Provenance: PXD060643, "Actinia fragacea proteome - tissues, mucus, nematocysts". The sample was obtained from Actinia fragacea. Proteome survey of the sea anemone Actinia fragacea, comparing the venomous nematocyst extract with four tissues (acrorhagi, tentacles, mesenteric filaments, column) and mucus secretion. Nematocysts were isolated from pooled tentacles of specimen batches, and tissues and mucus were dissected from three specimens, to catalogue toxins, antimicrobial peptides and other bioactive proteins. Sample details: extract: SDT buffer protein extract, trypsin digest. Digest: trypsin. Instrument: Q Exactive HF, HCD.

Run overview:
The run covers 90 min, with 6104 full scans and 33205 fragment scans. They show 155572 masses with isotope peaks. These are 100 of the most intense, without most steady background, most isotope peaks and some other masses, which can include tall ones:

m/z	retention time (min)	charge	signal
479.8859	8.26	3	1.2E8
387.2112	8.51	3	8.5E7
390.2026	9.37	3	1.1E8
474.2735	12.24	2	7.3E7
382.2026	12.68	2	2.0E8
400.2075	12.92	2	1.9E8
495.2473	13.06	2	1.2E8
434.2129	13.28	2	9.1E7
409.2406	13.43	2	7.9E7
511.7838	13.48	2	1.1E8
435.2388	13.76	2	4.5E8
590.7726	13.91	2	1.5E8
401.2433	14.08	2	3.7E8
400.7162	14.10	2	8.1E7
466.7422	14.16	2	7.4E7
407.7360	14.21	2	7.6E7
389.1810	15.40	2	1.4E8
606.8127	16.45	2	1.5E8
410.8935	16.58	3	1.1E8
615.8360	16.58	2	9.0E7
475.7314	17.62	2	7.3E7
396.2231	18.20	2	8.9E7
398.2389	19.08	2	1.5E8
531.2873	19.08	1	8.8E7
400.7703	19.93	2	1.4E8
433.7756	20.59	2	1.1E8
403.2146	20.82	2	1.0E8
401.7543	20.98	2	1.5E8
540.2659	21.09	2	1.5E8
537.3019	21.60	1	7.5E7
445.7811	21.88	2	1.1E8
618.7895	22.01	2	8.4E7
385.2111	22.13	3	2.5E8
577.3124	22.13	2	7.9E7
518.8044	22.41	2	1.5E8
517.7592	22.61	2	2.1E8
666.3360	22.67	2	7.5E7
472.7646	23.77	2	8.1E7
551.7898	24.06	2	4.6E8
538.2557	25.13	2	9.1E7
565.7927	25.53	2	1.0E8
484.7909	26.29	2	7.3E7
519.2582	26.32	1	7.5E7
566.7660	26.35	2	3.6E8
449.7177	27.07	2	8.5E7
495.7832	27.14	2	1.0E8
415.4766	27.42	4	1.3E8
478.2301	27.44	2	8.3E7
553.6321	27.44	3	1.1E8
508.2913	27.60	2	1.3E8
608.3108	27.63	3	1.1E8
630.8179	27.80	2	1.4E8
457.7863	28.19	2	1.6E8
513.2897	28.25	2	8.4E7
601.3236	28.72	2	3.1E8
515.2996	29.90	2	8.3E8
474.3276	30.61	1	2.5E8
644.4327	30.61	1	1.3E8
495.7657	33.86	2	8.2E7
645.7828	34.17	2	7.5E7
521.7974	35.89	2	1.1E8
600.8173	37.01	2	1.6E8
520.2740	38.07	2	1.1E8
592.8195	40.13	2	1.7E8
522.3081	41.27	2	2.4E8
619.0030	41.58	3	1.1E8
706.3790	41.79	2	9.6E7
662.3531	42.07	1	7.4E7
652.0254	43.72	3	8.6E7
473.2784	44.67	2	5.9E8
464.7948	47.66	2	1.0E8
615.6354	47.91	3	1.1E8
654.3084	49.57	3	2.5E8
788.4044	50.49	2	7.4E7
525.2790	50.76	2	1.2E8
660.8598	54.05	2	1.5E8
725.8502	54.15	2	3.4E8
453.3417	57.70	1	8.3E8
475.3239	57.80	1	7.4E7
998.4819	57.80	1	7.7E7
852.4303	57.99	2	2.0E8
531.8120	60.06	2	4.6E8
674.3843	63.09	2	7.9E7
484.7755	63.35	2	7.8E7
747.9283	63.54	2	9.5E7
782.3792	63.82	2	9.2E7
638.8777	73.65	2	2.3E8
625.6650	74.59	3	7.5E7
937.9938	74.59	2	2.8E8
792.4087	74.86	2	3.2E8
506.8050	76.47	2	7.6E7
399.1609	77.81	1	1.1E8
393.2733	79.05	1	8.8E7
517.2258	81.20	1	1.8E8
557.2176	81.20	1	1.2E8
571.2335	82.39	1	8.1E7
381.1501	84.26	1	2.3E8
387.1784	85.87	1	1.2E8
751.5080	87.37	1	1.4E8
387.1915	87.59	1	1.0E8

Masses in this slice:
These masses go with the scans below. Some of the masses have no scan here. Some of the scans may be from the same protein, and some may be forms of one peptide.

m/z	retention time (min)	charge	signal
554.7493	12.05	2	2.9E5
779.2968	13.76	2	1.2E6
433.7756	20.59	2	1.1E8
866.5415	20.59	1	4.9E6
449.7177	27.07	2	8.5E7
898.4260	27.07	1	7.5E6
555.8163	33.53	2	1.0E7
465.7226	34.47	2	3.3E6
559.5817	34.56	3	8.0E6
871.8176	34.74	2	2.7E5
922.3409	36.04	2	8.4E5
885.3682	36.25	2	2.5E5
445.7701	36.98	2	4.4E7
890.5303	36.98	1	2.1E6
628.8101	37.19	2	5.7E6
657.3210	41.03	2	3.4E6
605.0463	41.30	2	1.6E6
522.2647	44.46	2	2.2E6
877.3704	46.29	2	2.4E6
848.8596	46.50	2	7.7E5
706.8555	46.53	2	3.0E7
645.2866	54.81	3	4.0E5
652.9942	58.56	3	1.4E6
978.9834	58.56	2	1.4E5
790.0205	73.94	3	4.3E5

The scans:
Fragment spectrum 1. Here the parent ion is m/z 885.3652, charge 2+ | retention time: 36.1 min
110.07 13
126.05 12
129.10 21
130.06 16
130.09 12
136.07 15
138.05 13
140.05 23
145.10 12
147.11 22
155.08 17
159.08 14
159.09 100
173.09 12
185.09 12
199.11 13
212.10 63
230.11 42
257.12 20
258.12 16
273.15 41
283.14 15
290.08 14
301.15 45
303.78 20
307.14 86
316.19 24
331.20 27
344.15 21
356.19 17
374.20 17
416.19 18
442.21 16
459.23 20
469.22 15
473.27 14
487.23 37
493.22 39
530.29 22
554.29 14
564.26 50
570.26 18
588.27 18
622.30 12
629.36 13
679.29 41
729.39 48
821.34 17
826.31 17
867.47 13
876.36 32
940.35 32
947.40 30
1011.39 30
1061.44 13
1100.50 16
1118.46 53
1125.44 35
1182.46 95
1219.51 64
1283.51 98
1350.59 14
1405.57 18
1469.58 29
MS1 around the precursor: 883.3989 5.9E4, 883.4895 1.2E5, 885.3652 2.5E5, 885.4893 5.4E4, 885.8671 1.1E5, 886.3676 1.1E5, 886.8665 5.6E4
Sequence: ATGAWTGNANM[+15.9949]DAWC[+57.0215]K (prob. 0.90)
Identified fragments: y1 = 147.11 | y2 = 307.14 | y3 = 493.22 | y4 = 564.26 | y5 = 679.29 | y6 = 826.31 | y7 = 940.35 | y8 = 1011.39 | y9 = 1125.44 | y10 = 1182.46 | y11 = 1283.51 | y12 = 1469.58 | b2 = 173.09 | b3 = 230.11 | b4 = 301.15 | b5 = 487.23 | b6 = 588.27 | y1-H2O = 129.10 | y1-NH3 = 130.09 | y8-CH4SO = 947.40 | y9-CH4SO = 1061.44 | y10-CH4SO = 1118.46 | y11-CH4SO = 1219.51 | b2-H2O = 155.08 | b3-H2O = 212.10 | b4-H2O = 283.14 | b5-H2O = 469.22 | b6-H2O = 570.26 | a2 = 145.10 | a4 = 273.15 | a5 = 459.23 | precursor-H2O++ = 876.36 | int. TG = 159.08 | int. AW = 258.12 | int. TGNA = 344.15 | int. TGAW = 416.19 | immonium W = 159.09

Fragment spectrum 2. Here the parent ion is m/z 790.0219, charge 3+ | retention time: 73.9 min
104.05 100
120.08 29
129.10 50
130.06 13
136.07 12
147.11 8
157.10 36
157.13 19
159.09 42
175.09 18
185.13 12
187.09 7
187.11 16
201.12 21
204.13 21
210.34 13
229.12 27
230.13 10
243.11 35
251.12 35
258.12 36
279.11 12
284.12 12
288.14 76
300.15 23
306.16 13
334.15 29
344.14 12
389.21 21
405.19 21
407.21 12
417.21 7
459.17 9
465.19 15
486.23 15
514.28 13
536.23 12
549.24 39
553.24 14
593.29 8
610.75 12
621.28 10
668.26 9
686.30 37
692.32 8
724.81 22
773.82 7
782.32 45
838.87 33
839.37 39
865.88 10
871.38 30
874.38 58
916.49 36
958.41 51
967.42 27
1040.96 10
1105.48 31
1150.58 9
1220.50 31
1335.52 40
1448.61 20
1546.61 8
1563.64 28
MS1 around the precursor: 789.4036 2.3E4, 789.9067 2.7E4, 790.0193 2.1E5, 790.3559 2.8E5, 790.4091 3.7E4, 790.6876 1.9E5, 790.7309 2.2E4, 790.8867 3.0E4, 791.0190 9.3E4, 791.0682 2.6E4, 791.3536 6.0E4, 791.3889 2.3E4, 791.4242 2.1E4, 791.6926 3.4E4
Sequence: GVMFWAIDLDDFSGQHC[+57.0215]GQGK (prob. 0.99)
Identified fragments: y1 = 147.11 | y2 = 204.13 | y4 = 389.21 | y5 = 549.24 | y6 = 686.30 | y8 = 871.38 | y9 = 958.41 | y10 = 1105.48 | y10++ = 553.24 | y11 = 1220.50 | y11++ = 610.75 | y12 = 1335.52 | y12++ = 668.26 | y13 = 1448.61 | y13++ = 724.81 | y14 = 1563.64 | y14++ = 782.32 | y15++ = 838.87 | y16++ = 874.38 | y17++ = 967.42 | y18++ = 1040.96 | b2 = 157.10 | b3 = 288.14 | b5 = 621.28 | b6 = 692.32 | y2-NH3 = 187.11 | y14-NH3 = 1546.61 | y14-NH3++ = 773.82 | y16-NH3++ = 865.88 | a2 = 129.10 | a5 = 593.29 | int. AI-CO = 157.13 | int. AI = 185.13 | int. ID-CO = 201.12 | int. ID = 229.12 | int. WA-CO = 230.13 | int. MF-CO = 251.12 | int. WA = 258.12 | int. MF = 279.11 | int. AID = 300.15 | int. FW-CO = 306.16 | int. FW = 334.15 | int. DLD = 344.14 | int. FWA = 405.19 | int. DLDD = 459.17 | int. MFW = 465.19 | int. WAID = 486.23 | int. MFWA = 536.23 | immonium M = 104.05 | immonium F = 120.08 | immonium W = 159.09 | y15++ M+1 = 839.37

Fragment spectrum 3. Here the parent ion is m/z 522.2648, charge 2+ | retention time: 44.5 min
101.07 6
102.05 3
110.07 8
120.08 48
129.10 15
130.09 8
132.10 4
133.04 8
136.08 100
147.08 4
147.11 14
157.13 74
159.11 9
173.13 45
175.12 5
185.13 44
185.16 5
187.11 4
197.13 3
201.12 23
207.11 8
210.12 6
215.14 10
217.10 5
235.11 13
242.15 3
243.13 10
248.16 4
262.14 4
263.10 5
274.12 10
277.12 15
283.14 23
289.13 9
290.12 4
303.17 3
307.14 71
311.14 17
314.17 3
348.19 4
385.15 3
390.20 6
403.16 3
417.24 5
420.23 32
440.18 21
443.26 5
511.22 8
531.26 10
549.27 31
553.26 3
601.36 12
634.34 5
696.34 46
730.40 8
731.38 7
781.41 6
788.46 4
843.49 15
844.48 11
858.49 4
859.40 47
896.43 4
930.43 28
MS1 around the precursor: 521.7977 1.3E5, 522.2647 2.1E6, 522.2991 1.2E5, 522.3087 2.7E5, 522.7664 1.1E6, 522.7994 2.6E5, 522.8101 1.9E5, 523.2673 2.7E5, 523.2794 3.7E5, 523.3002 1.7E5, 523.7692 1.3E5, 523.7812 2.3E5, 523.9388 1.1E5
Sequence: LAYFEIC[+57.0215]K (prob. 0.99)
Identified fragments: y1 = 147.11 | y2 = 307.14 | y3 = 420.23 | y4 = 549.27 | y5 = 696.34 | y6 = 859.40 | y7 = 930.43 | b2 = 185.13 | b3 = 348.19 | y1-H2O = 129.10 | y1-NH3 = 130.09 | y2-H2O = 289.13 | y2-NH3 = 290.12 | y4-H2O = 531.26 | a2 = 157.13 | int. AY-CO = 207.11 | int. EI-CO = 215.14 | int. AY = 235.11 | int. EI = 243.13 | int. IC[+57.0215] = 274.12 | int. FE = 277.12 | int. YF-CO = 283.14 | int. YF = 311.14 | int. EIC[+57.0215]-H2O = 385.15 | int. FEI = 390.20 | int. EIC[+57.0215] = 403.16 | int. YFE = 440.18 | int. AYFE = 511.22 | int. YFEI = 553.26 | immonium E = 102.05 | immonium F = 120.08 | immonium C(cam) = 133.04 | immonium Y = 136.08

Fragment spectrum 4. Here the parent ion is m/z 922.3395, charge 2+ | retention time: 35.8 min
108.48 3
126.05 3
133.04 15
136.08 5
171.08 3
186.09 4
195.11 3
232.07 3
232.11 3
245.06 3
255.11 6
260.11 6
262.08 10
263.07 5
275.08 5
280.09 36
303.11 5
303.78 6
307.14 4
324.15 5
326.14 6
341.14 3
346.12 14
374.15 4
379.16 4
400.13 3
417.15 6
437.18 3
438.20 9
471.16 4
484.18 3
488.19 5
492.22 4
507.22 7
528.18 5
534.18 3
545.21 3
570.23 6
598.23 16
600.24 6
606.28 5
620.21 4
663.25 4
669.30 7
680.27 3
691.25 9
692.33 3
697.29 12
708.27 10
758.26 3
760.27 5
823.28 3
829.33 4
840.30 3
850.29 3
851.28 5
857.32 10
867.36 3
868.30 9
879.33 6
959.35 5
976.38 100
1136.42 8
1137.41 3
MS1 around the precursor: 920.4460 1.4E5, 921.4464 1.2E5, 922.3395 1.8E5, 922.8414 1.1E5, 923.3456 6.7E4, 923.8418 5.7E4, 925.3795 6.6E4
Sequence: ANC[+57.0215]AAGYC[+57.0215]PPENC[+57.0215]VC[+57.0215]T (prob. 0.90)
Identified fragments: y2 = 280.09 | y3 = 379.16 | y7 = 879.33 | y8 = 976.38 | y9 = 1136.42 | b2 = 186.09 | b3 = 346.12 | b4 = 417.15 | b5 = 488.19 | b6 = 545.21 | b7 = 708.27 | b8 = 868.30 | y2-H2O = 262.08 | y8-NH3 = 959.35 | b4-NH3 = 400.13 | b5-NH3 = 471.16 | b6-NH3 = 528.18 | b7-NH3 = 691.25 | b8-H2O = 850.29 | b8-NH3 = 851.28 | int. PP = 195.11 | int. C[+57.0215]A = 232.07 | int. C[+57.0215]V-CO = 232.11 | int. C[+57.0215]V = 260.11 | int. NC[+57.0215] = 275.08 | int. C[+57.0215]AA = 303.11 | int. PPE = 324.15 | int. PEN = 341.14 | int. NC[+57.0215]V = 374.15 | int. PPEN = 438.20 | int. C[+57.0215]PPE = 484.18 | int. NC[+57.0215]VC[+57.0215] = 534.18 | int. PPENC[+57.0215] = 598.23 | int. PENC[+57.0215]V = 600.24 | int. PPENC[+57.0215]V = 697.29 | int. PENC[+57.0215]VC[+57.0215] = 760.27 | immonium C(cam) = 133.04 | immonium Y = 136.08

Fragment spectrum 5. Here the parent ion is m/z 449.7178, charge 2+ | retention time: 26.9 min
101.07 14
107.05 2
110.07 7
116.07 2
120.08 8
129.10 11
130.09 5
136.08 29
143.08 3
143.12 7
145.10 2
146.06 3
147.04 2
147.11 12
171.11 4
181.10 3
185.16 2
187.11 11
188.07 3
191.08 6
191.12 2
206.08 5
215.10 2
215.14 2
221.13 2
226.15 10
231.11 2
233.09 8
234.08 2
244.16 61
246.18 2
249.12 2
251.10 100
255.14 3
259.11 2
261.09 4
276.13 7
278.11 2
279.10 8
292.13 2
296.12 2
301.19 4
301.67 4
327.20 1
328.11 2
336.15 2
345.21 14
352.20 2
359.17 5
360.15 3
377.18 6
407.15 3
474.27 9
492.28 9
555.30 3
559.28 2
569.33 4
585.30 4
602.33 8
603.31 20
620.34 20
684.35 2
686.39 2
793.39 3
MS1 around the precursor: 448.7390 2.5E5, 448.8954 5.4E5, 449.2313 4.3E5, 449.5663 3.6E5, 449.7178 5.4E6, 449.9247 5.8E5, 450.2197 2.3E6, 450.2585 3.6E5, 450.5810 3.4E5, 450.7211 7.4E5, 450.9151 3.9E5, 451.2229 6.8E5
Sequence: DYQFTPK (prob. 0.99)
Identified fragments: y1 = 147.11 | y2 = 244.16 | y3 = 345.21 | y4 = 492.28 | y5 = 620.34 | b2 = 279.10 | b3 = 407.15 | y1-H2O = 129.10 | y1-NH3 = 130.09 | y2-H2O = 226.15 | y3-H2O = 327.20 | y4-H2O = 474.27 | y5-H2O = 602.33 | y5-NH3 = 603.31 | y5-H2O++ = 301.67 | b2-H2O = 261.09 | a2 = 251.10 | int. FT-CO = 221.13 | int. FT-H2O = 231.11 | int. FT = 249.12 | int. QF = 276.13 | int. YQ = 292.13 | int. QFT-H2O = 359.17 | int. QFT = 377.18 | immonium Q = 101.07 | immonium F = 120.08 | immonium Y = 136.08

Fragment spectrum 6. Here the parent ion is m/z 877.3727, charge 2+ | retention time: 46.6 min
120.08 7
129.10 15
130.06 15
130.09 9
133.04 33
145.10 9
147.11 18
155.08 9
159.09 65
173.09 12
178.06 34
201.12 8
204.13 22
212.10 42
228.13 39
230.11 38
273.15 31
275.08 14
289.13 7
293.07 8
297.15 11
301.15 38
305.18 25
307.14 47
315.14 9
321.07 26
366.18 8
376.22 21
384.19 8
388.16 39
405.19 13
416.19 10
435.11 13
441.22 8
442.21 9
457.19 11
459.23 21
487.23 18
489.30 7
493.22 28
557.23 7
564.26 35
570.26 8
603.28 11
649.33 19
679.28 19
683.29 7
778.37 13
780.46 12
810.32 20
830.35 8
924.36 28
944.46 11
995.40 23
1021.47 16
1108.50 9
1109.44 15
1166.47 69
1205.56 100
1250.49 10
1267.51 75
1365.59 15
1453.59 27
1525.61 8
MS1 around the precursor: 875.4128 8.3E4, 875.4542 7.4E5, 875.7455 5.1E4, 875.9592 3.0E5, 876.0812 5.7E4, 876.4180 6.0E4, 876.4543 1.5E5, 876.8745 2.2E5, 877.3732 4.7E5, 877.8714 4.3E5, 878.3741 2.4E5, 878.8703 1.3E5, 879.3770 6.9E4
Against scan 1, this peptide measures about 15.98 Da lighter. Recurring here: that scan's b3, b4, b5, y1, y2, y3, y4 and y5. Shifted by that mass: that scan's y6 to 810.32, y7 to 924.36, y8 to 995.40, y9 to 1109.44, y10 to 1166.47.
Sequence: ATGAWTGNANMDAWC[+57.0215]K (prob. 0.99)
Identified fragments: y1 = 147.11 | y2 = 307.14 | y3 = 493.22 | y4 = 564.26 | y5 = 679.28 | y6 = 810.32 | y7 = 924.36 | y8 = 995.40 | y9 = 1109.44 | y10 = 1166.47 | y11 = 1267.51 | y12 = 1453.59 | b2 = 173.09 | b3 = 230.11 | b4 = 301.15 | b5 = 487.23 | y1-H2O = 129.10 | y1-NH3 = 130.09 | y2-H2O = 289.13 | y11-NH3 = 1250.49 | b2-H2O = 155.08 | b3-H2O = 212.10 | b6-H2O = 570.26 | a2 = 145.10 | a4 = 273.15 | a5 = 459.23 | int. GAW = 315.14 | int. TGAW = 416.19 | immonium C(cam) = 133.04 | immonium W = 159.09

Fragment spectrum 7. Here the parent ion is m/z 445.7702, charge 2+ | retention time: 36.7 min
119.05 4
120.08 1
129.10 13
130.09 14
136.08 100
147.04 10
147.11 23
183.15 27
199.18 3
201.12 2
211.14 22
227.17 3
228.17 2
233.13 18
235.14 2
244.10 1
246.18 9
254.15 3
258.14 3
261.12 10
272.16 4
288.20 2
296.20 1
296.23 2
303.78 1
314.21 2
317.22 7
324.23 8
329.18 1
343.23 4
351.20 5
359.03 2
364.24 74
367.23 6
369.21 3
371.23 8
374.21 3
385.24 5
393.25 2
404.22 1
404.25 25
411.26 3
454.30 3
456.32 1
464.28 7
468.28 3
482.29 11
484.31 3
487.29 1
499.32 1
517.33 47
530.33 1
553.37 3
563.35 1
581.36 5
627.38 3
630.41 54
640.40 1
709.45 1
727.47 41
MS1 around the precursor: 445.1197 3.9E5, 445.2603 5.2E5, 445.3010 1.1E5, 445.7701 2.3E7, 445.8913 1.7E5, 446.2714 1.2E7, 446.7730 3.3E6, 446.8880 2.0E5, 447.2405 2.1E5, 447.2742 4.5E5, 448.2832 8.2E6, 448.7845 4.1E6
Sequence: YPLISAVK (prob. 0.99)
Identified fragments: y1 = 147.11 | y2 = 246.18 | y3 = 317.22 | y4 = 404.25 | y5 = 517.33 | y6 = 630.41 | y7 = 727.47 | y7++ = 364.24 | b2 = 261.12 | b3 = 374.21 | b4 = 487.29 | y1-H2O = 129.10 | y1-NH3 = 130.09 | y2-H2O = 228.17 | y5-H2O = 499.32 | y7-H2O = 709.45 | a2 = 233.13 | int. PL-CO = 183.15 | int. LI-CO = 199.18 | int. IS = 201.12 | int. PL = 211.14 | int. LI = 227.17 | int. ISA-H2O = 254.15 | int. SAV = 258.14 | int. ISA = 272.16 | int. LIS-H2O = 296.20 | int. LIS = 314.21 | int. PLI = 324.23 | int. ISAV = 371.23 | int. LISA = 385.24 | int. PLIS = 411.26 | int. PLISA = 482.29 | int. PLISAV = 581.36 | immonium Y = 136.08

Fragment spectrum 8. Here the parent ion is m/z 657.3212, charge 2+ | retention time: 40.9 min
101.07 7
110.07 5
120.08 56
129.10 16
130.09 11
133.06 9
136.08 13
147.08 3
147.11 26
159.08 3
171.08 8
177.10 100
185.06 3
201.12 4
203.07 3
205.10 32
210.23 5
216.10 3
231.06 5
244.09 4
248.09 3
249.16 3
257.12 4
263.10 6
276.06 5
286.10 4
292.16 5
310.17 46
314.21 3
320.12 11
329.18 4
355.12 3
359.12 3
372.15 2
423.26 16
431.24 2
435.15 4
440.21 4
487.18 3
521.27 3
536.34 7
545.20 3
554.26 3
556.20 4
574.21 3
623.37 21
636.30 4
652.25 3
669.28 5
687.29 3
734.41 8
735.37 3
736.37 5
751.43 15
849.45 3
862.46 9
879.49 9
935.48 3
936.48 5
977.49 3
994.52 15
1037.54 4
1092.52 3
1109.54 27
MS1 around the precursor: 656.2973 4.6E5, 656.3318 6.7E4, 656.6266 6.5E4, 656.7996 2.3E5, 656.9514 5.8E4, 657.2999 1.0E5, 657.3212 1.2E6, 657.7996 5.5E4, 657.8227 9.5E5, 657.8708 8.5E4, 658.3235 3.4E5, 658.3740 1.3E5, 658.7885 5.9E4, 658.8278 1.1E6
Sequence: GFDDQQSLIYK (prob. 0.99)
Identified fragments: y1 = 147.11 | y2 = 310.17 | y3 = 423.26 | y4 = 536.34 | y5 = 623.37 | y6 = 751.43 | y7 = 879.49 | y8 = 994.52 | y9 = 1109.54 | b2 = 205.10 | b3 = 320.12 | b4 = 435.15 | y1-H2O = 129.10 | y1-NH3 = 130.09 | y2-H2O = 292.16 | y6-NH3 = 734.41 | y7-NH3 = 862.46 | y7-H2O++ = 431.24 | y8-NH3 = 977.49 | y9-NH3 = 1092.52 | b5-H2O = 545.20 | a2 = 177.10 | int. SL = 201.12 | int. DD-CO = 203.07 | int. QS = 216.10 | int. DD = 231.06 | int. DQ = 244.09 | int. QQ = 257.12 | int. FD = 263.10 | int. SLI = 314.21 | int. QSL = 329.18 | int. DDQ = 359.12 | int. DQQ = 372.15 | int. DDQQ = 487.18 | immonium Q = 101.07 | immonium F = 120.08 | immonium Y = 136.08

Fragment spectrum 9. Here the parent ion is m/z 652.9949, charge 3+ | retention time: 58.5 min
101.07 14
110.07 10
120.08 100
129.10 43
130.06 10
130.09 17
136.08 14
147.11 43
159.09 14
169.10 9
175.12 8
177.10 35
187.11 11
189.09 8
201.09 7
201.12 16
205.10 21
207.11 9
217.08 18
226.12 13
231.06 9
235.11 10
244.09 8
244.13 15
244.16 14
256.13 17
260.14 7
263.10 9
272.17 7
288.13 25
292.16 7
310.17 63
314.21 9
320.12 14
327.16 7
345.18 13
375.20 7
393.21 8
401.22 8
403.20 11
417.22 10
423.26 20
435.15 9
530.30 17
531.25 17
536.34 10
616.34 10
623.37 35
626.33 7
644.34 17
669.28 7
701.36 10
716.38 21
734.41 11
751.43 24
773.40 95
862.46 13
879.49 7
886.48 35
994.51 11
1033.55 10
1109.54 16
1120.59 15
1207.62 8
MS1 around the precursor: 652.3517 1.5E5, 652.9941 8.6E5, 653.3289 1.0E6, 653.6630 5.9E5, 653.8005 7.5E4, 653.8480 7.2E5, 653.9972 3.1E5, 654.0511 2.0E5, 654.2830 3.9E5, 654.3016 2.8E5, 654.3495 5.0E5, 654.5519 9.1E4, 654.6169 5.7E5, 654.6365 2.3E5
Compared with scan 8, this peptide measures about 643.34 Da heavier. Recurring here: that scan's y2, y3, y4, y5, y6, y7, y8 and y9.
Sequence: DKTWIGFDDQQSLIYK (prob. 0.99)
Identified fragments: y1 = 147.11 | y2 = 310.17 | y3 = 423.26 | y4 = 536.34 | y5 = 623.37 | y6 = 751.43 | y7 = 879.49 | y8 = 994.51 | y9 = 1109.54 | b2 = 244.13 | b3 = 345.18 | b4 = 531.25 | b5 = 644.34 | b6 = 701.36 | y1-H2O = 129.10 | y1-NH3 = 130.09 | y2-H2O = 292.16 | y6-NH3 = 734.41 | y7-NH3 = 862.46 | b2-H2O = 226.12 | b3-H2O = 327.16 | b5-H2O = 626.33 | a5 = 616.34 | int. GF-CO = 177.10 | int. SL = 201.12 | int. GF = 205.10 | int. DD = 231.06 | int. FD-CO = 235.11 | int. DQ = 244.09 | int. TW-CO = 260.14 | int. FD = 263.10 | int. TW = 288.13 | int. SLI = 314.21 | int. GFD = 320.12 | int. TWI = 401.22 | int. GFDD = 435.15 | immonium Q = 101.07 | immonium F = 120.08 | immonium Y = 136.08 | immonium W = 159.09

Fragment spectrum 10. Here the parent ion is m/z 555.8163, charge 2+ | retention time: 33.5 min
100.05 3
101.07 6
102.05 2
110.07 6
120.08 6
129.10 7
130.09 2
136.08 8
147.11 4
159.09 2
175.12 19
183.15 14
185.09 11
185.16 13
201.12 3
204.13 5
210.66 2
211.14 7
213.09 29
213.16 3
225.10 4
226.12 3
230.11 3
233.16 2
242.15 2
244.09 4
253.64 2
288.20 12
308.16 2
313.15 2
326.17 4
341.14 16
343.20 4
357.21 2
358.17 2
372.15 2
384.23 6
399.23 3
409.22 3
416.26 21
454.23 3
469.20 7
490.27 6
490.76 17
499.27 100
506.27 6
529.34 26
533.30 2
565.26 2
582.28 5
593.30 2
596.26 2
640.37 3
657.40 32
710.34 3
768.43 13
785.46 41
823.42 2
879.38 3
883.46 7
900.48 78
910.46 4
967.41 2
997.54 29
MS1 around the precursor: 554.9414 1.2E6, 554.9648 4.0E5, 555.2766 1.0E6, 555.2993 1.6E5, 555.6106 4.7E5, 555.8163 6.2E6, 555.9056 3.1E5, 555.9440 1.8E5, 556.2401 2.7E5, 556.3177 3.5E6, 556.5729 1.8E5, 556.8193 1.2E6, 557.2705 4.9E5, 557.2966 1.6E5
Sequence: LPDQQVGVVR (prob. 0.99)
Identified fragments: y1 = 175.12 | y5 = 529.34 | y6 = 657.40 | y7 = 785.46 | y8 = 900.48 | y9 = 997.54 | y9++ = 499.27 | b2 = 211.14 | b3 = 326.17 | b4 = 454.23 | b5 = 582.28 | y6-NH3 = 640.37 | y7-NH3 = 768.43 | y8-NH3 = 883.46 | y9-H2O++ = 490.27 | y9-NH3++ = 490.76 | b3-H2O = 308.16 | b5-NH3 = 565.26 | a2 = 183.15 | int. PD-CO = 185.09 | int. PD = 213.09 | int. DQ = 244.09 | int. PDQ = 341.14 | int. DQQ = 372.15 | int. PDQQ = 469.20 | immonium Q = 101.07

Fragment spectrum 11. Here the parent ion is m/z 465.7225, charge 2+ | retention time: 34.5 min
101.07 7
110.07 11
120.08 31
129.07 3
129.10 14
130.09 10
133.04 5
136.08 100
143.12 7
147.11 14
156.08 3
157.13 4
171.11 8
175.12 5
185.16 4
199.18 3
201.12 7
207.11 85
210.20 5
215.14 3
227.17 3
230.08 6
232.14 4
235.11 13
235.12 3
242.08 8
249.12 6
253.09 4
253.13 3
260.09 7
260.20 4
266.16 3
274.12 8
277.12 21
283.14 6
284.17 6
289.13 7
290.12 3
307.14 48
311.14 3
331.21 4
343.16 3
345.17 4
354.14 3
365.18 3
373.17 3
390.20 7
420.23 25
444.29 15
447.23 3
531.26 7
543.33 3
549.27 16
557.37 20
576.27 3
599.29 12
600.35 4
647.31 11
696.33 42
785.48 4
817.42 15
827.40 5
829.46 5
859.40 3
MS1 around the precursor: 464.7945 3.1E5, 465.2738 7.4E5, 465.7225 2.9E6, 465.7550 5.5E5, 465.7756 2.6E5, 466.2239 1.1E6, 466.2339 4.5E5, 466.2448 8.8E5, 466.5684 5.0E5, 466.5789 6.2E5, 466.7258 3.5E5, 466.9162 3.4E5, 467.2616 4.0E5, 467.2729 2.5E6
Against scan 3, this peptide measures about 113.08 Da lighter. The peaks in common include scan 3's y1, y2, y3, y4, y5 and y6. Shifted by that mass: scan 3's b3 to 235.11 (b2 here).
Sequence: AYFEIC[+57.0215]K (prob. 0.99)
Identified fragments: y1 = 147.11 | y2 = 307.14 | y3 = 420.23 | y4 = 549.27 | y5 = 696.33 | y6 = 859.40 | b2 = 235.11 | y1-H2O = 129.10 | y1-NH3 = 130.09 | y2-H2O = 289.13 | y2-NH3 = 290.12 | y4-H2O = 531.26 | a2 = 207.11 | int. FE-CO = 249.12 | int. IC[+57.0215] = 274.12 | int. FE = 277.12 | int. YF-CO = 283.14 | int. YF = 311.14 | int. FEI = 390.20 | immonium F = 120.08 | immonium C(cam) = 133.04 | immonium Y = 136.08

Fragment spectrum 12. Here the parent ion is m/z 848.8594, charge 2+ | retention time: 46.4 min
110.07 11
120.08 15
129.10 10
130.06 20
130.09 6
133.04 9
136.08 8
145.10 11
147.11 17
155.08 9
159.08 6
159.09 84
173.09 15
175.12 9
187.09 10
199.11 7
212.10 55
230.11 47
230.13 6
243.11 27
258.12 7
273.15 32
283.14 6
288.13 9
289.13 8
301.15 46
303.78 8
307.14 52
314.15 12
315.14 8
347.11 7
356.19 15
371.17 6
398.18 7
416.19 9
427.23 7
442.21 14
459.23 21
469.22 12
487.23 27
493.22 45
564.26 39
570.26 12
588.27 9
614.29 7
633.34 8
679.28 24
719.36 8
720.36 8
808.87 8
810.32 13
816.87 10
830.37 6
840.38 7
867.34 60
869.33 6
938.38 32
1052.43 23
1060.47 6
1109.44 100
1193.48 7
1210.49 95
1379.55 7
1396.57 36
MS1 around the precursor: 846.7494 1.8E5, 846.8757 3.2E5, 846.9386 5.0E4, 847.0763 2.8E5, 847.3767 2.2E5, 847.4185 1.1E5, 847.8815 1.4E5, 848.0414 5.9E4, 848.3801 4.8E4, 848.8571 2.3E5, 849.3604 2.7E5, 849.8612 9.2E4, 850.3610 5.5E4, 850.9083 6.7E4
Compared with scan 6, the neutral mass is about 57.03 Da lighter. Recurring here: that scan's b2, b3, b4, b5 and y1. Moved by the same mass: that scan's y7 to 867.34, y8 to 938.38, y9 to 1052.43, y10 to 1109.44, y11 to 1210.49.
Sequence: ATGAWTGNANMDAWCK (prob. 0.99)
Identified fragments: y1 = 147.11 | y7 = 867.34 | y8 = 938.38 | y9 = 1052.43 | y10 = 1109.44 | y11 = 1210.49 | y12 = 1396.57 | b2 = 173.09 | b3 = 230.11 | b4 = 301.15 | b5 = 487.23 | b6 = 588.27 | b9 = 830.37 | y1-H2O = 129.10 | y1-NH3 = 130.09 | y12-NH3 = 1379.55 | b2-H2O = 155.08 | b3-H2O = 212.10 | b4-H2O = 283.14 | b5-H2O = 469.22 | b6-H2O = 570.26 | a2 = 145.10 | a4 = 273.15 | a5 = 459.23 | int. TG = 159.08 | int. AW-CO = 230.13 | int. GNA = 243.11 | int. AW = 258.12 | int. WT = 288.13 | int. GAW = 315.14 | int. TGAW = 416.19 | immonium W = 159.09

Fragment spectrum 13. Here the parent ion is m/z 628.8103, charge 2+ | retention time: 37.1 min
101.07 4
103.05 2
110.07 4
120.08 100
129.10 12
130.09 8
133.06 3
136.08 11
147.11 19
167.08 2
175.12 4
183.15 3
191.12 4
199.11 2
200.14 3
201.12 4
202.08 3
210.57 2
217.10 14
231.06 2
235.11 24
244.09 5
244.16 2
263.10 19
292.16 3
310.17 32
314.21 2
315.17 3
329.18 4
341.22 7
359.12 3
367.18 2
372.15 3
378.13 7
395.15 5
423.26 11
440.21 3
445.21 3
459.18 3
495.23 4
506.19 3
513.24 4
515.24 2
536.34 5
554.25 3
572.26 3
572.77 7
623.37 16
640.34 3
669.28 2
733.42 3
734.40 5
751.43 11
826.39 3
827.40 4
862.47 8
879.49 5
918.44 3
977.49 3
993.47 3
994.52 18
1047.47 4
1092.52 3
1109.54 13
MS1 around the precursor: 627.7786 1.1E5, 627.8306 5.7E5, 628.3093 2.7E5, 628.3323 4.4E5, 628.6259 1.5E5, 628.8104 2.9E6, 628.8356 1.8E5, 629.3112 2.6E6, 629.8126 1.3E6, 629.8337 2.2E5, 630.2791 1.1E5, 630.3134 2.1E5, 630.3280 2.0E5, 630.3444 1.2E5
Relative to scan 8, the neutral mass is about 57.02 Da lighter. Shared peaks include scan 8's y2, y3, y4, y5, y6, y7, y8 and y9. Shifted by that mass: that scan's b3 to 263.10 (b2 here), b4 to 378.13 (b3 here).
Sequence: FDDQQSLIYK (prob. 0.99)
Identified fragments: y1 = 147.11 | y2 = 310.17 | y3 = 423.26 | y4 = 536.34 | y5 = 623.37 | y6 = 751.43 | y7 = 879.49 | y8 = 994.52 | y9 = 1109.54 | b2 = 263.10 | b3 = 378.13 | b4 = 506.19 | y1-H2O = 129.10 | y1-NH3 = 130.09 | y2-H2O = 292.16 | y6-H2O = 733.42 | y6-NH3 = 734.40 | y7-NH3 = 862.47 | y8-NH3 = 977.49 | y9-NH3 = 1092.52 | a2 = 235.11 | int. SL = 201.12 | int. DD = 231.06 | int. DQ = 244.09 | int. SLI = 314.21 | int. QSL = 329.18 | int. DDQ = 359.12 | int. DQQ = 372.15 | int. DQQS = 459.18 | immonium Q = 101.07 | immonium F = 120.08 | immonium Y = 136.08

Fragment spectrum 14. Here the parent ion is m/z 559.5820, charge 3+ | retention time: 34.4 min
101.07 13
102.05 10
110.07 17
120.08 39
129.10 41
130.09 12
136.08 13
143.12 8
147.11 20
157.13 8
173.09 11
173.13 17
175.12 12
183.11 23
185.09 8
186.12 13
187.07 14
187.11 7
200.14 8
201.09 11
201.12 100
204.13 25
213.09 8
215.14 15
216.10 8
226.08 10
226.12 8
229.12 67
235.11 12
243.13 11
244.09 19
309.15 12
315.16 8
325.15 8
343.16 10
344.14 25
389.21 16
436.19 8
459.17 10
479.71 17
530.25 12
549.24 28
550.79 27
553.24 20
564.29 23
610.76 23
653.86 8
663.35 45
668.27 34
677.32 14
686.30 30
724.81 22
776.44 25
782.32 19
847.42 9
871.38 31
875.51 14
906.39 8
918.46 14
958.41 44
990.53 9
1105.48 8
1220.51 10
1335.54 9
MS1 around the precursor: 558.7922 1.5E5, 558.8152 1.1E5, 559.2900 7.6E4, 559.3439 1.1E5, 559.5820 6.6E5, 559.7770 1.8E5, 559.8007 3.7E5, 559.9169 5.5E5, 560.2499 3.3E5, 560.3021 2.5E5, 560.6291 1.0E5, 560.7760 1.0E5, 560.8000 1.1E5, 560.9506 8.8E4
Compared with scan 2, this peptide measures about 691.32 Da lighter. The peaks in common include scan 2's y10, y10++, y11, y11++, y12, y12++, y13++ and y14++.
Sequence: IDLDDFSGQHC[+57.0215]GQGK (prob. 0.99)
Identified fragments: y1 = 147.11 | y2 = 204.13 | y4 = 389.21 | y5 = 549.24 | y6 = 686.30 | y8 = 871.38 | y8++ = 436.19 | y9 = 958.41 | y9++ = 479.71 | y10 = 1105.48 | y10++ = 553.24 | y11 = 1220.51 | y11++ = 610.76 | y12 = 1335.54 | y12++ = 668.27 | y13++ = 724.81 | y14++ = 782.32 | b2 = 229.12 | y1-H2O = 129.10 | y1-NH3 = 130.09 | y2-H2O = 186.12 | y2-NH3 = 187.11 | y3-NH3 = 315.16 | a2 = 201.12 | int. FS = 235.11 | int. DLD = 344.14 | int. DLDD = 459.17 | immonium Q = 101.07 | immonium H = 110.07 | immonium F = 120.08

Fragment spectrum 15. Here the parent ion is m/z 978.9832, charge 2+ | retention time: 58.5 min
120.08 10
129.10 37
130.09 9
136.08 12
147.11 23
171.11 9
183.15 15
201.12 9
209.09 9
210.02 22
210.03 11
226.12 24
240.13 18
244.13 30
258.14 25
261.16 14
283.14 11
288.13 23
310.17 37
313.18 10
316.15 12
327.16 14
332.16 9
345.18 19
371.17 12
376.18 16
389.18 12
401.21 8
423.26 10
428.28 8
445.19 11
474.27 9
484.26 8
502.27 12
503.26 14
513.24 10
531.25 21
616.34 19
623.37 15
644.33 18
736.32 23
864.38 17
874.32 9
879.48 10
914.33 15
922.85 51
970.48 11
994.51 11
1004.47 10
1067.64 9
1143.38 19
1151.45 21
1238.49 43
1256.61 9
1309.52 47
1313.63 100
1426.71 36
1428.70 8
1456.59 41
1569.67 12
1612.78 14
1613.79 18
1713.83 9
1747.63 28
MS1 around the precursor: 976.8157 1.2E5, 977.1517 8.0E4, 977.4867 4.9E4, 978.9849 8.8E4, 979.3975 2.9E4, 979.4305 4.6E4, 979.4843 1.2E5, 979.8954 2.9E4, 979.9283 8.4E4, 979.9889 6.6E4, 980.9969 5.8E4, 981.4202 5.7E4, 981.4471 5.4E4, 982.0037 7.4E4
The same neutral mass as scan 9, in a different charge state and at about the same time. Recurring here: scan 9's b4, b5, y1, y2, y3, y5, y7 and y8.
Sequence: DKTWIGFDDQQSLIYK (prob. 0.99)
Identified fragments: y1 = 147.11 | y2 = 310.17 | y3 = 423.26 | y5 = 623.37 | y7 = 879.48 | y8 = 994.51 | y10 = 1256.61 | y11 = 1313.63 | y12 = 1426.71 | y13 = 1612.78 | y14 = 1713.83 | b2 = 244.13 | b3 = 345.18 | b4 = 531.25 | b5 = 644.33 | y1-H2O = 129.10 | y1-NH3 = 130.09 | b2-H2O = 226.12 | b3-H2O = 327.16 | b4-H2O = 513.24 | a4 = 503.26 | a5 = 616.34 | precursor-NH3++ = 970.48 | int. TWI = 401.21 | immonium F = 120.08 | immonium Y = 136.08 | y13 M+1 = 1613.79

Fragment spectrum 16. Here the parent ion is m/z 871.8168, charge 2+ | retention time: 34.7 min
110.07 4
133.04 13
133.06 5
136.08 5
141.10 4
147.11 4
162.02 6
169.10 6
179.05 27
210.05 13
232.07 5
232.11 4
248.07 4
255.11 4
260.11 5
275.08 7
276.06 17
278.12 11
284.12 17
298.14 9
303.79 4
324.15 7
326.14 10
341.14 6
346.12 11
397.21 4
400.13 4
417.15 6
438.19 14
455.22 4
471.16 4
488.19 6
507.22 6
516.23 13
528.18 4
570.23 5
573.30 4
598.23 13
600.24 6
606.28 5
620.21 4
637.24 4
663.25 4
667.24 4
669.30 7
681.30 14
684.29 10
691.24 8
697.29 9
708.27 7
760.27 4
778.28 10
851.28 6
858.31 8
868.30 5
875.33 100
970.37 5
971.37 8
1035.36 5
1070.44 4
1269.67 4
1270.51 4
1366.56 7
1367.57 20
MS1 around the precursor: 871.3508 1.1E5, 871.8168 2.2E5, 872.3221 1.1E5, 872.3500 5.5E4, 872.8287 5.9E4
Compared with scan 4, this peptide measures about 101.05 Da lighter. The peaks in common include scan 4's b3, b4, b5, b7 and b8. Shifted by that mass: that scan's y2 to 179.05 (y1 here), y3 to 278.12 (y2 here), y7 to 778.28 (y6 here), y8 to 875.33 (y7 here), y9 to 1035.36 (y8 here).
Sequence: ANC[+57.0215]AAGYC[+57.0215]PPENC[+57.0215]VC[+57.0215] (prob. 0.98)
Identified fragments: y1 = 179.05 | y2 = 278.12 | y6 = 778.28 | y7 = 875.33 | y8 = 1035.36 | b3 = 346.12 | b4 = 417.15 | b5 = 488.19 | b7 = 708.27 | b8 = 868.30 | y2-H2O = 260.11 | y6-H2O = 760.27 | y7-NH3 = 858.31 | b4-NH3 = 400.13 | b5-NH3 = 471.16 | b6-NH3 = 528.18 | b7-NH3 = 691.24 | b8-NH3 = 851.28 | int. C[+57.0215]A = 232.07 | int. NC[+57.0215] = 275.08 | int. PPE = 324.15 | int. PEN = 341.14 | int. PPEN = 438.19 | int. PPENC[+57.0215] = 598.23 | int. PENC[+57.0215]V = 600.24 | int. PPENC[+57.0215]V = 697.29 | immonium C(cam) = 133.04 | immonium Y = 136.08

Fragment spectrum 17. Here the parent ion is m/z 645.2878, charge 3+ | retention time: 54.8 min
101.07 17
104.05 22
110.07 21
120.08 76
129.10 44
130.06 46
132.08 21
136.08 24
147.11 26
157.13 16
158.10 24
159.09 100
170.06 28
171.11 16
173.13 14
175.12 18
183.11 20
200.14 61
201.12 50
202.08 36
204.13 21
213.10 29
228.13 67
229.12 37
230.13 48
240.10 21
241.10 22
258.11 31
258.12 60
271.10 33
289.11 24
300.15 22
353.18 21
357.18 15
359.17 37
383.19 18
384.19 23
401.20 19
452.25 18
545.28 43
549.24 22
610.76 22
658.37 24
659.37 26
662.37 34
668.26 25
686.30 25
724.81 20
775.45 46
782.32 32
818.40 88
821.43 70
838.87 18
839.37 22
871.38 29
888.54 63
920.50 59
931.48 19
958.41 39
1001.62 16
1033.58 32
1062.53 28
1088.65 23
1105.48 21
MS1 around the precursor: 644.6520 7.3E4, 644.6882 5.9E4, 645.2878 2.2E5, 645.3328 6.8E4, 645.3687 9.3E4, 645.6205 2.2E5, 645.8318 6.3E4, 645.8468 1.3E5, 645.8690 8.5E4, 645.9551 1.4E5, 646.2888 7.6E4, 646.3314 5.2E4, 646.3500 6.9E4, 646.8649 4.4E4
Compared with scan 14, the neutral mass is about 257.12 Da heavier. The peaks in common include that scan's y6, y8, y9, y10, y11++, y12++, y13++ and y14++.
Sequence: WAIDLDDFSGQHC[+57.0215]GQGK (prob. 0.99)
Identified fragments: y1 = 147.11 | y2 = 204.13 | y5 = 549.24 | y6 = 686.30 | y8 = 871.38 | y9 = 958.41 | y10 = 1105.48 | y11++ = 610.76 | y12++ = 668.26 | y13++ = 724.81 | y14++ = 782.32 | y15++ = 838.87 | b2 = 258.12 | y1-H2O = 129.10 | a2 = 230.13 | int. AID = 300.15 | immonium Q = 101.07 | immonium H = 110.07 | immonium F = 120.08 | immonium W = 159.09 | y15++ M+1 = 839.37

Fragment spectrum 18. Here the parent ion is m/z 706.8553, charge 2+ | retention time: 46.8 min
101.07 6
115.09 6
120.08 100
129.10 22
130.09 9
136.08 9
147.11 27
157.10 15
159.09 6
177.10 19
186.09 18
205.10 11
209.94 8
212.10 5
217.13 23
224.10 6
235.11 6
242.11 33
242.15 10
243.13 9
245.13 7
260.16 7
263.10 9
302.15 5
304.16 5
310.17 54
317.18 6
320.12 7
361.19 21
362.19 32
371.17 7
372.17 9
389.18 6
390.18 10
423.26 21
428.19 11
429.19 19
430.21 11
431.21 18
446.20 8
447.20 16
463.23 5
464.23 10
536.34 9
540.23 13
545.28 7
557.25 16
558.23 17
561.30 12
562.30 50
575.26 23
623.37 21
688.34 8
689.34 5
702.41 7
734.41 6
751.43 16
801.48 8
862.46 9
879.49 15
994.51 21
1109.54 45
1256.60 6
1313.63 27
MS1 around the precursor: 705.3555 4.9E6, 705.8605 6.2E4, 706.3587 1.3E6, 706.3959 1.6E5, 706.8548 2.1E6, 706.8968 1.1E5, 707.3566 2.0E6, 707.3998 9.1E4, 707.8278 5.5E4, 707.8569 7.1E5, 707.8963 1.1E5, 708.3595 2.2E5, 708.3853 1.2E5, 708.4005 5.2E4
Against scan 8, the neutral mass is about 99.07 Da heavier. Recurring here: scan 8's y2, y3, y4, y5, y6, y7, y8 and y9. Moved by the same mass: that scan's b2 to 304.16 (b3 here).
Sequence: VGFDDQQSLIYK (prob. 0.99)
Identified fragments: y1 = 147.11 | y2 = 310.17 | y3 = 423.26 | y4 = 536.34 | y5 = 623.37 | y6 = 751.43 | y7 = 879.49 | y8 = 994.51 | y9 = 1109.54 | y10 = 1256.60 | y11 = 1313.63 | b2 = 157.10 | b3 = 304.16 | y1-NH3 = 130.09 | y6-NH3 = 734.41 | y7-NH3 = 862.46 | a2 = 129.10 | int. GF-CO = 177.10 | int. GF = 205.10 | int. FD-CO = 235.11 | int. FD = 263.10 | int. GFD = 320.12 | immonium Q = 101.07 | immonium F = 120.08 | immonium Y = 136.08

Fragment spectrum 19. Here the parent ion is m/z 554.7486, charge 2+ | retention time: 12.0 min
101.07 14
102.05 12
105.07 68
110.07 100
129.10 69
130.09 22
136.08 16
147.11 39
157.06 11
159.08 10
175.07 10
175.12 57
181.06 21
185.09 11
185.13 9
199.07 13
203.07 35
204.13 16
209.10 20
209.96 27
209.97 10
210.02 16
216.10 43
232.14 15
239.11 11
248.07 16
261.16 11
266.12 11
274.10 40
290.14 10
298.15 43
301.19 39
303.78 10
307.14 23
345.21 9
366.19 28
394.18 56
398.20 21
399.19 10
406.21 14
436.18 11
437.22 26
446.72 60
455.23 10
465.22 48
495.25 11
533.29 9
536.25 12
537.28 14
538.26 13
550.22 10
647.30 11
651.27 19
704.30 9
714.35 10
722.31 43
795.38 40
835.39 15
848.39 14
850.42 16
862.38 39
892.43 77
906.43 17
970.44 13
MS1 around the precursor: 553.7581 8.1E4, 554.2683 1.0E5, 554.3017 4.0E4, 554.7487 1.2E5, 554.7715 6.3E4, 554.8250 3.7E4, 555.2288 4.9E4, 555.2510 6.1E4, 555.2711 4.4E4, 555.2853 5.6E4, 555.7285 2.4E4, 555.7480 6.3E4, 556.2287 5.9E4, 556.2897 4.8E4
Sequence: SDALATNEC[+57.0215]K (prob. 0.99)
Identified fragments: y1 = 147.11 | y2 = 307.14 | y3 = 436.18 | y4 = 550.22 | y5 = 651.27 | y6 = 722.31 | y7 = 835.39 | y8 = 906.43 | b2 = 203.07 | b3 = 274.10 | y1-H2O = 129.10 | y1-NH3 = 130.09 | y6-H2O = 704.30 | a2 = 175.07 | immonium E = 102.05

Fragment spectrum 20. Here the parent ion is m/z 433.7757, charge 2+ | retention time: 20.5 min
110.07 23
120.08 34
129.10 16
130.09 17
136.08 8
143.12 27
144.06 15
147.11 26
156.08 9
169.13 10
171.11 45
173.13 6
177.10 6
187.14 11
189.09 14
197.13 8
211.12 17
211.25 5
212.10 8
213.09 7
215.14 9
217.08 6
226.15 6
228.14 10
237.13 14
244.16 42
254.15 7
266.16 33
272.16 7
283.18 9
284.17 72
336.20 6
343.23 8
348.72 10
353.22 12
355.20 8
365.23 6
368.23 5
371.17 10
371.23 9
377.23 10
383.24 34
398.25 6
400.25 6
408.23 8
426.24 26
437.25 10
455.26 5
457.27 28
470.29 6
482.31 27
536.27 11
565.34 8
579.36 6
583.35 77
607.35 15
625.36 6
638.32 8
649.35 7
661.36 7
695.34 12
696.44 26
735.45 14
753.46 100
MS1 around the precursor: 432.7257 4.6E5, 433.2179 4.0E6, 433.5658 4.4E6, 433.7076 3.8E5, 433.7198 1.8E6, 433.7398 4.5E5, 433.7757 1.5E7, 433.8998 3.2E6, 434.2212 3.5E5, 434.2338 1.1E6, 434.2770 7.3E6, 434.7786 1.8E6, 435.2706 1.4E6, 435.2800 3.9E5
Sequence: LGLTVVHK (prob. 0.99)
Identified fragments: y1 = 147.11 | y2 = 284.17 | y3 = 383.24 | y4 = 482.31 | y5 = 583.35 | y6 = 696.44 | y6++ = 348.72 | y7 = 753.46 | y7++ = 377.23 | b2 = 171.11 | y1-H2O = 129.10 | y1-NH3 = 130.09 | y2-H2O = 266.16 | y3-H2O = 365.23 | y5-H2O = 565.34 | y5-H2O++ = 283.18 | y7-H2O = 735.45 | y7-H2O++ = 368.23 | a2 = 143.12 | int. LT-CO = 187.14 | int. LT-H2O = 197.13 | int. LT = 215.14 | int. VH = 237.13 | int. GLT-H2O = 254.15 | int. GLT = 272.16 | int. VVH = 336.20 | int. GLTV = 371.23 | int. TVVH = 437.25 | immonium H = 110.07

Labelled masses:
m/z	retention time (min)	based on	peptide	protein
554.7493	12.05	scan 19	SDALATNEC[+57.0215]K	Protein NLRC3-like (A0A6P8IRK0)
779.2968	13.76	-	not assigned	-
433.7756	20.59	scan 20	LGLTVVHK	Acidic mammalian chitinase-like (A0A6P8IZG9)
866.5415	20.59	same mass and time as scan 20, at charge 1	LGLTVVHK	Acidic mammalian chitinase-like (A0A6P8IZG9)
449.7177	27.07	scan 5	DYQFTPK	Acidic mammalian chitinase-like (A0A6P8IZG9)
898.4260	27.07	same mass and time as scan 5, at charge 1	DYQFTPK	Acidic mammalian chitinase-like (A0A6P8IZG9)
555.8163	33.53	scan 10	LPDQQVGVVR	Protein NLRC3-like (A0A6P8IRK0)
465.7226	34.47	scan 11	AYFEIC[+57.0215]K	Acidic mammalian chitinase-like (A0A6P8IZG9)
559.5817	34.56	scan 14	IDLDDFSGQHC[+57.0215]GQGK	Acidic mammalian chitinase-like (A0A6P8IZG9)
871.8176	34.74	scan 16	ANC[+57.0215]AAGYC[+57.0215]PPENC[+57.0215]VC[+57.0215]	Acidic mammalian chitinase-like (A0A6P8IZG9)
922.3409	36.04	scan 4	ANC[+57.0215]AAGYC[+57.0215]PPENC[+57.0215]VC[+57.0215]T	Acidic mammalian chitinase-like (A0A6P8IZG9)
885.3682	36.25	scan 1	ATGAWTGNANM[+15.9949]DAWC[+57.0215]K	Acidic mammalian chitinase-like (A0A6P8IZG9)
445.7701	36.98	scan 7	YPLISAVK	Acidic mammalian chitinase-like (A0A6P8IZG9)
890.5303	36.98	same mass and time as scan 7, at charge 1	YPLISAVK	Acidic mammalian chitinase-like (A0A6P8IZG9)
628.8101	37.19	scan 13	FDDQQSLIYK	Acidic mammalian chitinase-like (A0A6P8IZG9)
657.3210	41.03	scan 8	GFDDQQSLIYK	Acidic mammalian chitinase-like (A0A6P8IZG9)
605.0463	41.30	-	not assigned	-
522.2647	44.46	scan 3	LAYFEIC[+57.0215]K	Acidic mammalian chitinase-like (A0A6P8IZG9)
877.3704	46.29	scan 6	ATGAWTGNANMDAWC[+57.0215]K	Acidic mammalian chitinase-like (A0A6P8IZG9)
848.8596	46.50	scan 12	ATGAWTGNANMDAWCK	Acidic mammalian chitinase-like (A0A6P8IZG9)
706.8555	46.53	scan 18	VGFDDQQSLIYK	Acidic mammalian chitinase-like (A0A6P8IZG9)
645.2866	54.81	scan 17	WAIDLDDFSGQHC[+57.0215]GQGK	Acidic mammalian chitinase-like (A0A6P8IZG9)
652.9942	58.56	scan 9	DKTWIGFDDQQSLIYK	Acidic mammalian chitinase-like (A0A6P8IZG9)
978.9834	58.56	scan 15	DKTWIGFDDQQSLIYK	Acidic mammalian chitinase-like (A0A6P8IZG9)
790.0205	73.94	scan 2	GVMFWAIDLDDFSGQHC[+57.0215]GQGK	Acidic mammalian chitinase-like (A0A6P8IZG9)

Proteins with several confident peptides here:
- Scans 1, 2, 3, 4, 5, 6, 7, 8, 9, 11, 12, 13, 14, 15, 16, 17, 18 and 20: 15 peptides of Acidic mammalian chitinase-like (LOC116305530, A0A6P8IZG9, Actinia tenebrosa). These scans cover residues 294-300, 310-325, 340-351, 363-391, 608-623 and 726-757 of its 757 residues.
- Scans 10 and 19: 2 peptides of Protein NLRC3-like (LOC116303997, A0A6P8IRK0, Actinia tenebrosa). These scans cover residues 470-479 and 708-717 of its 1099 residues.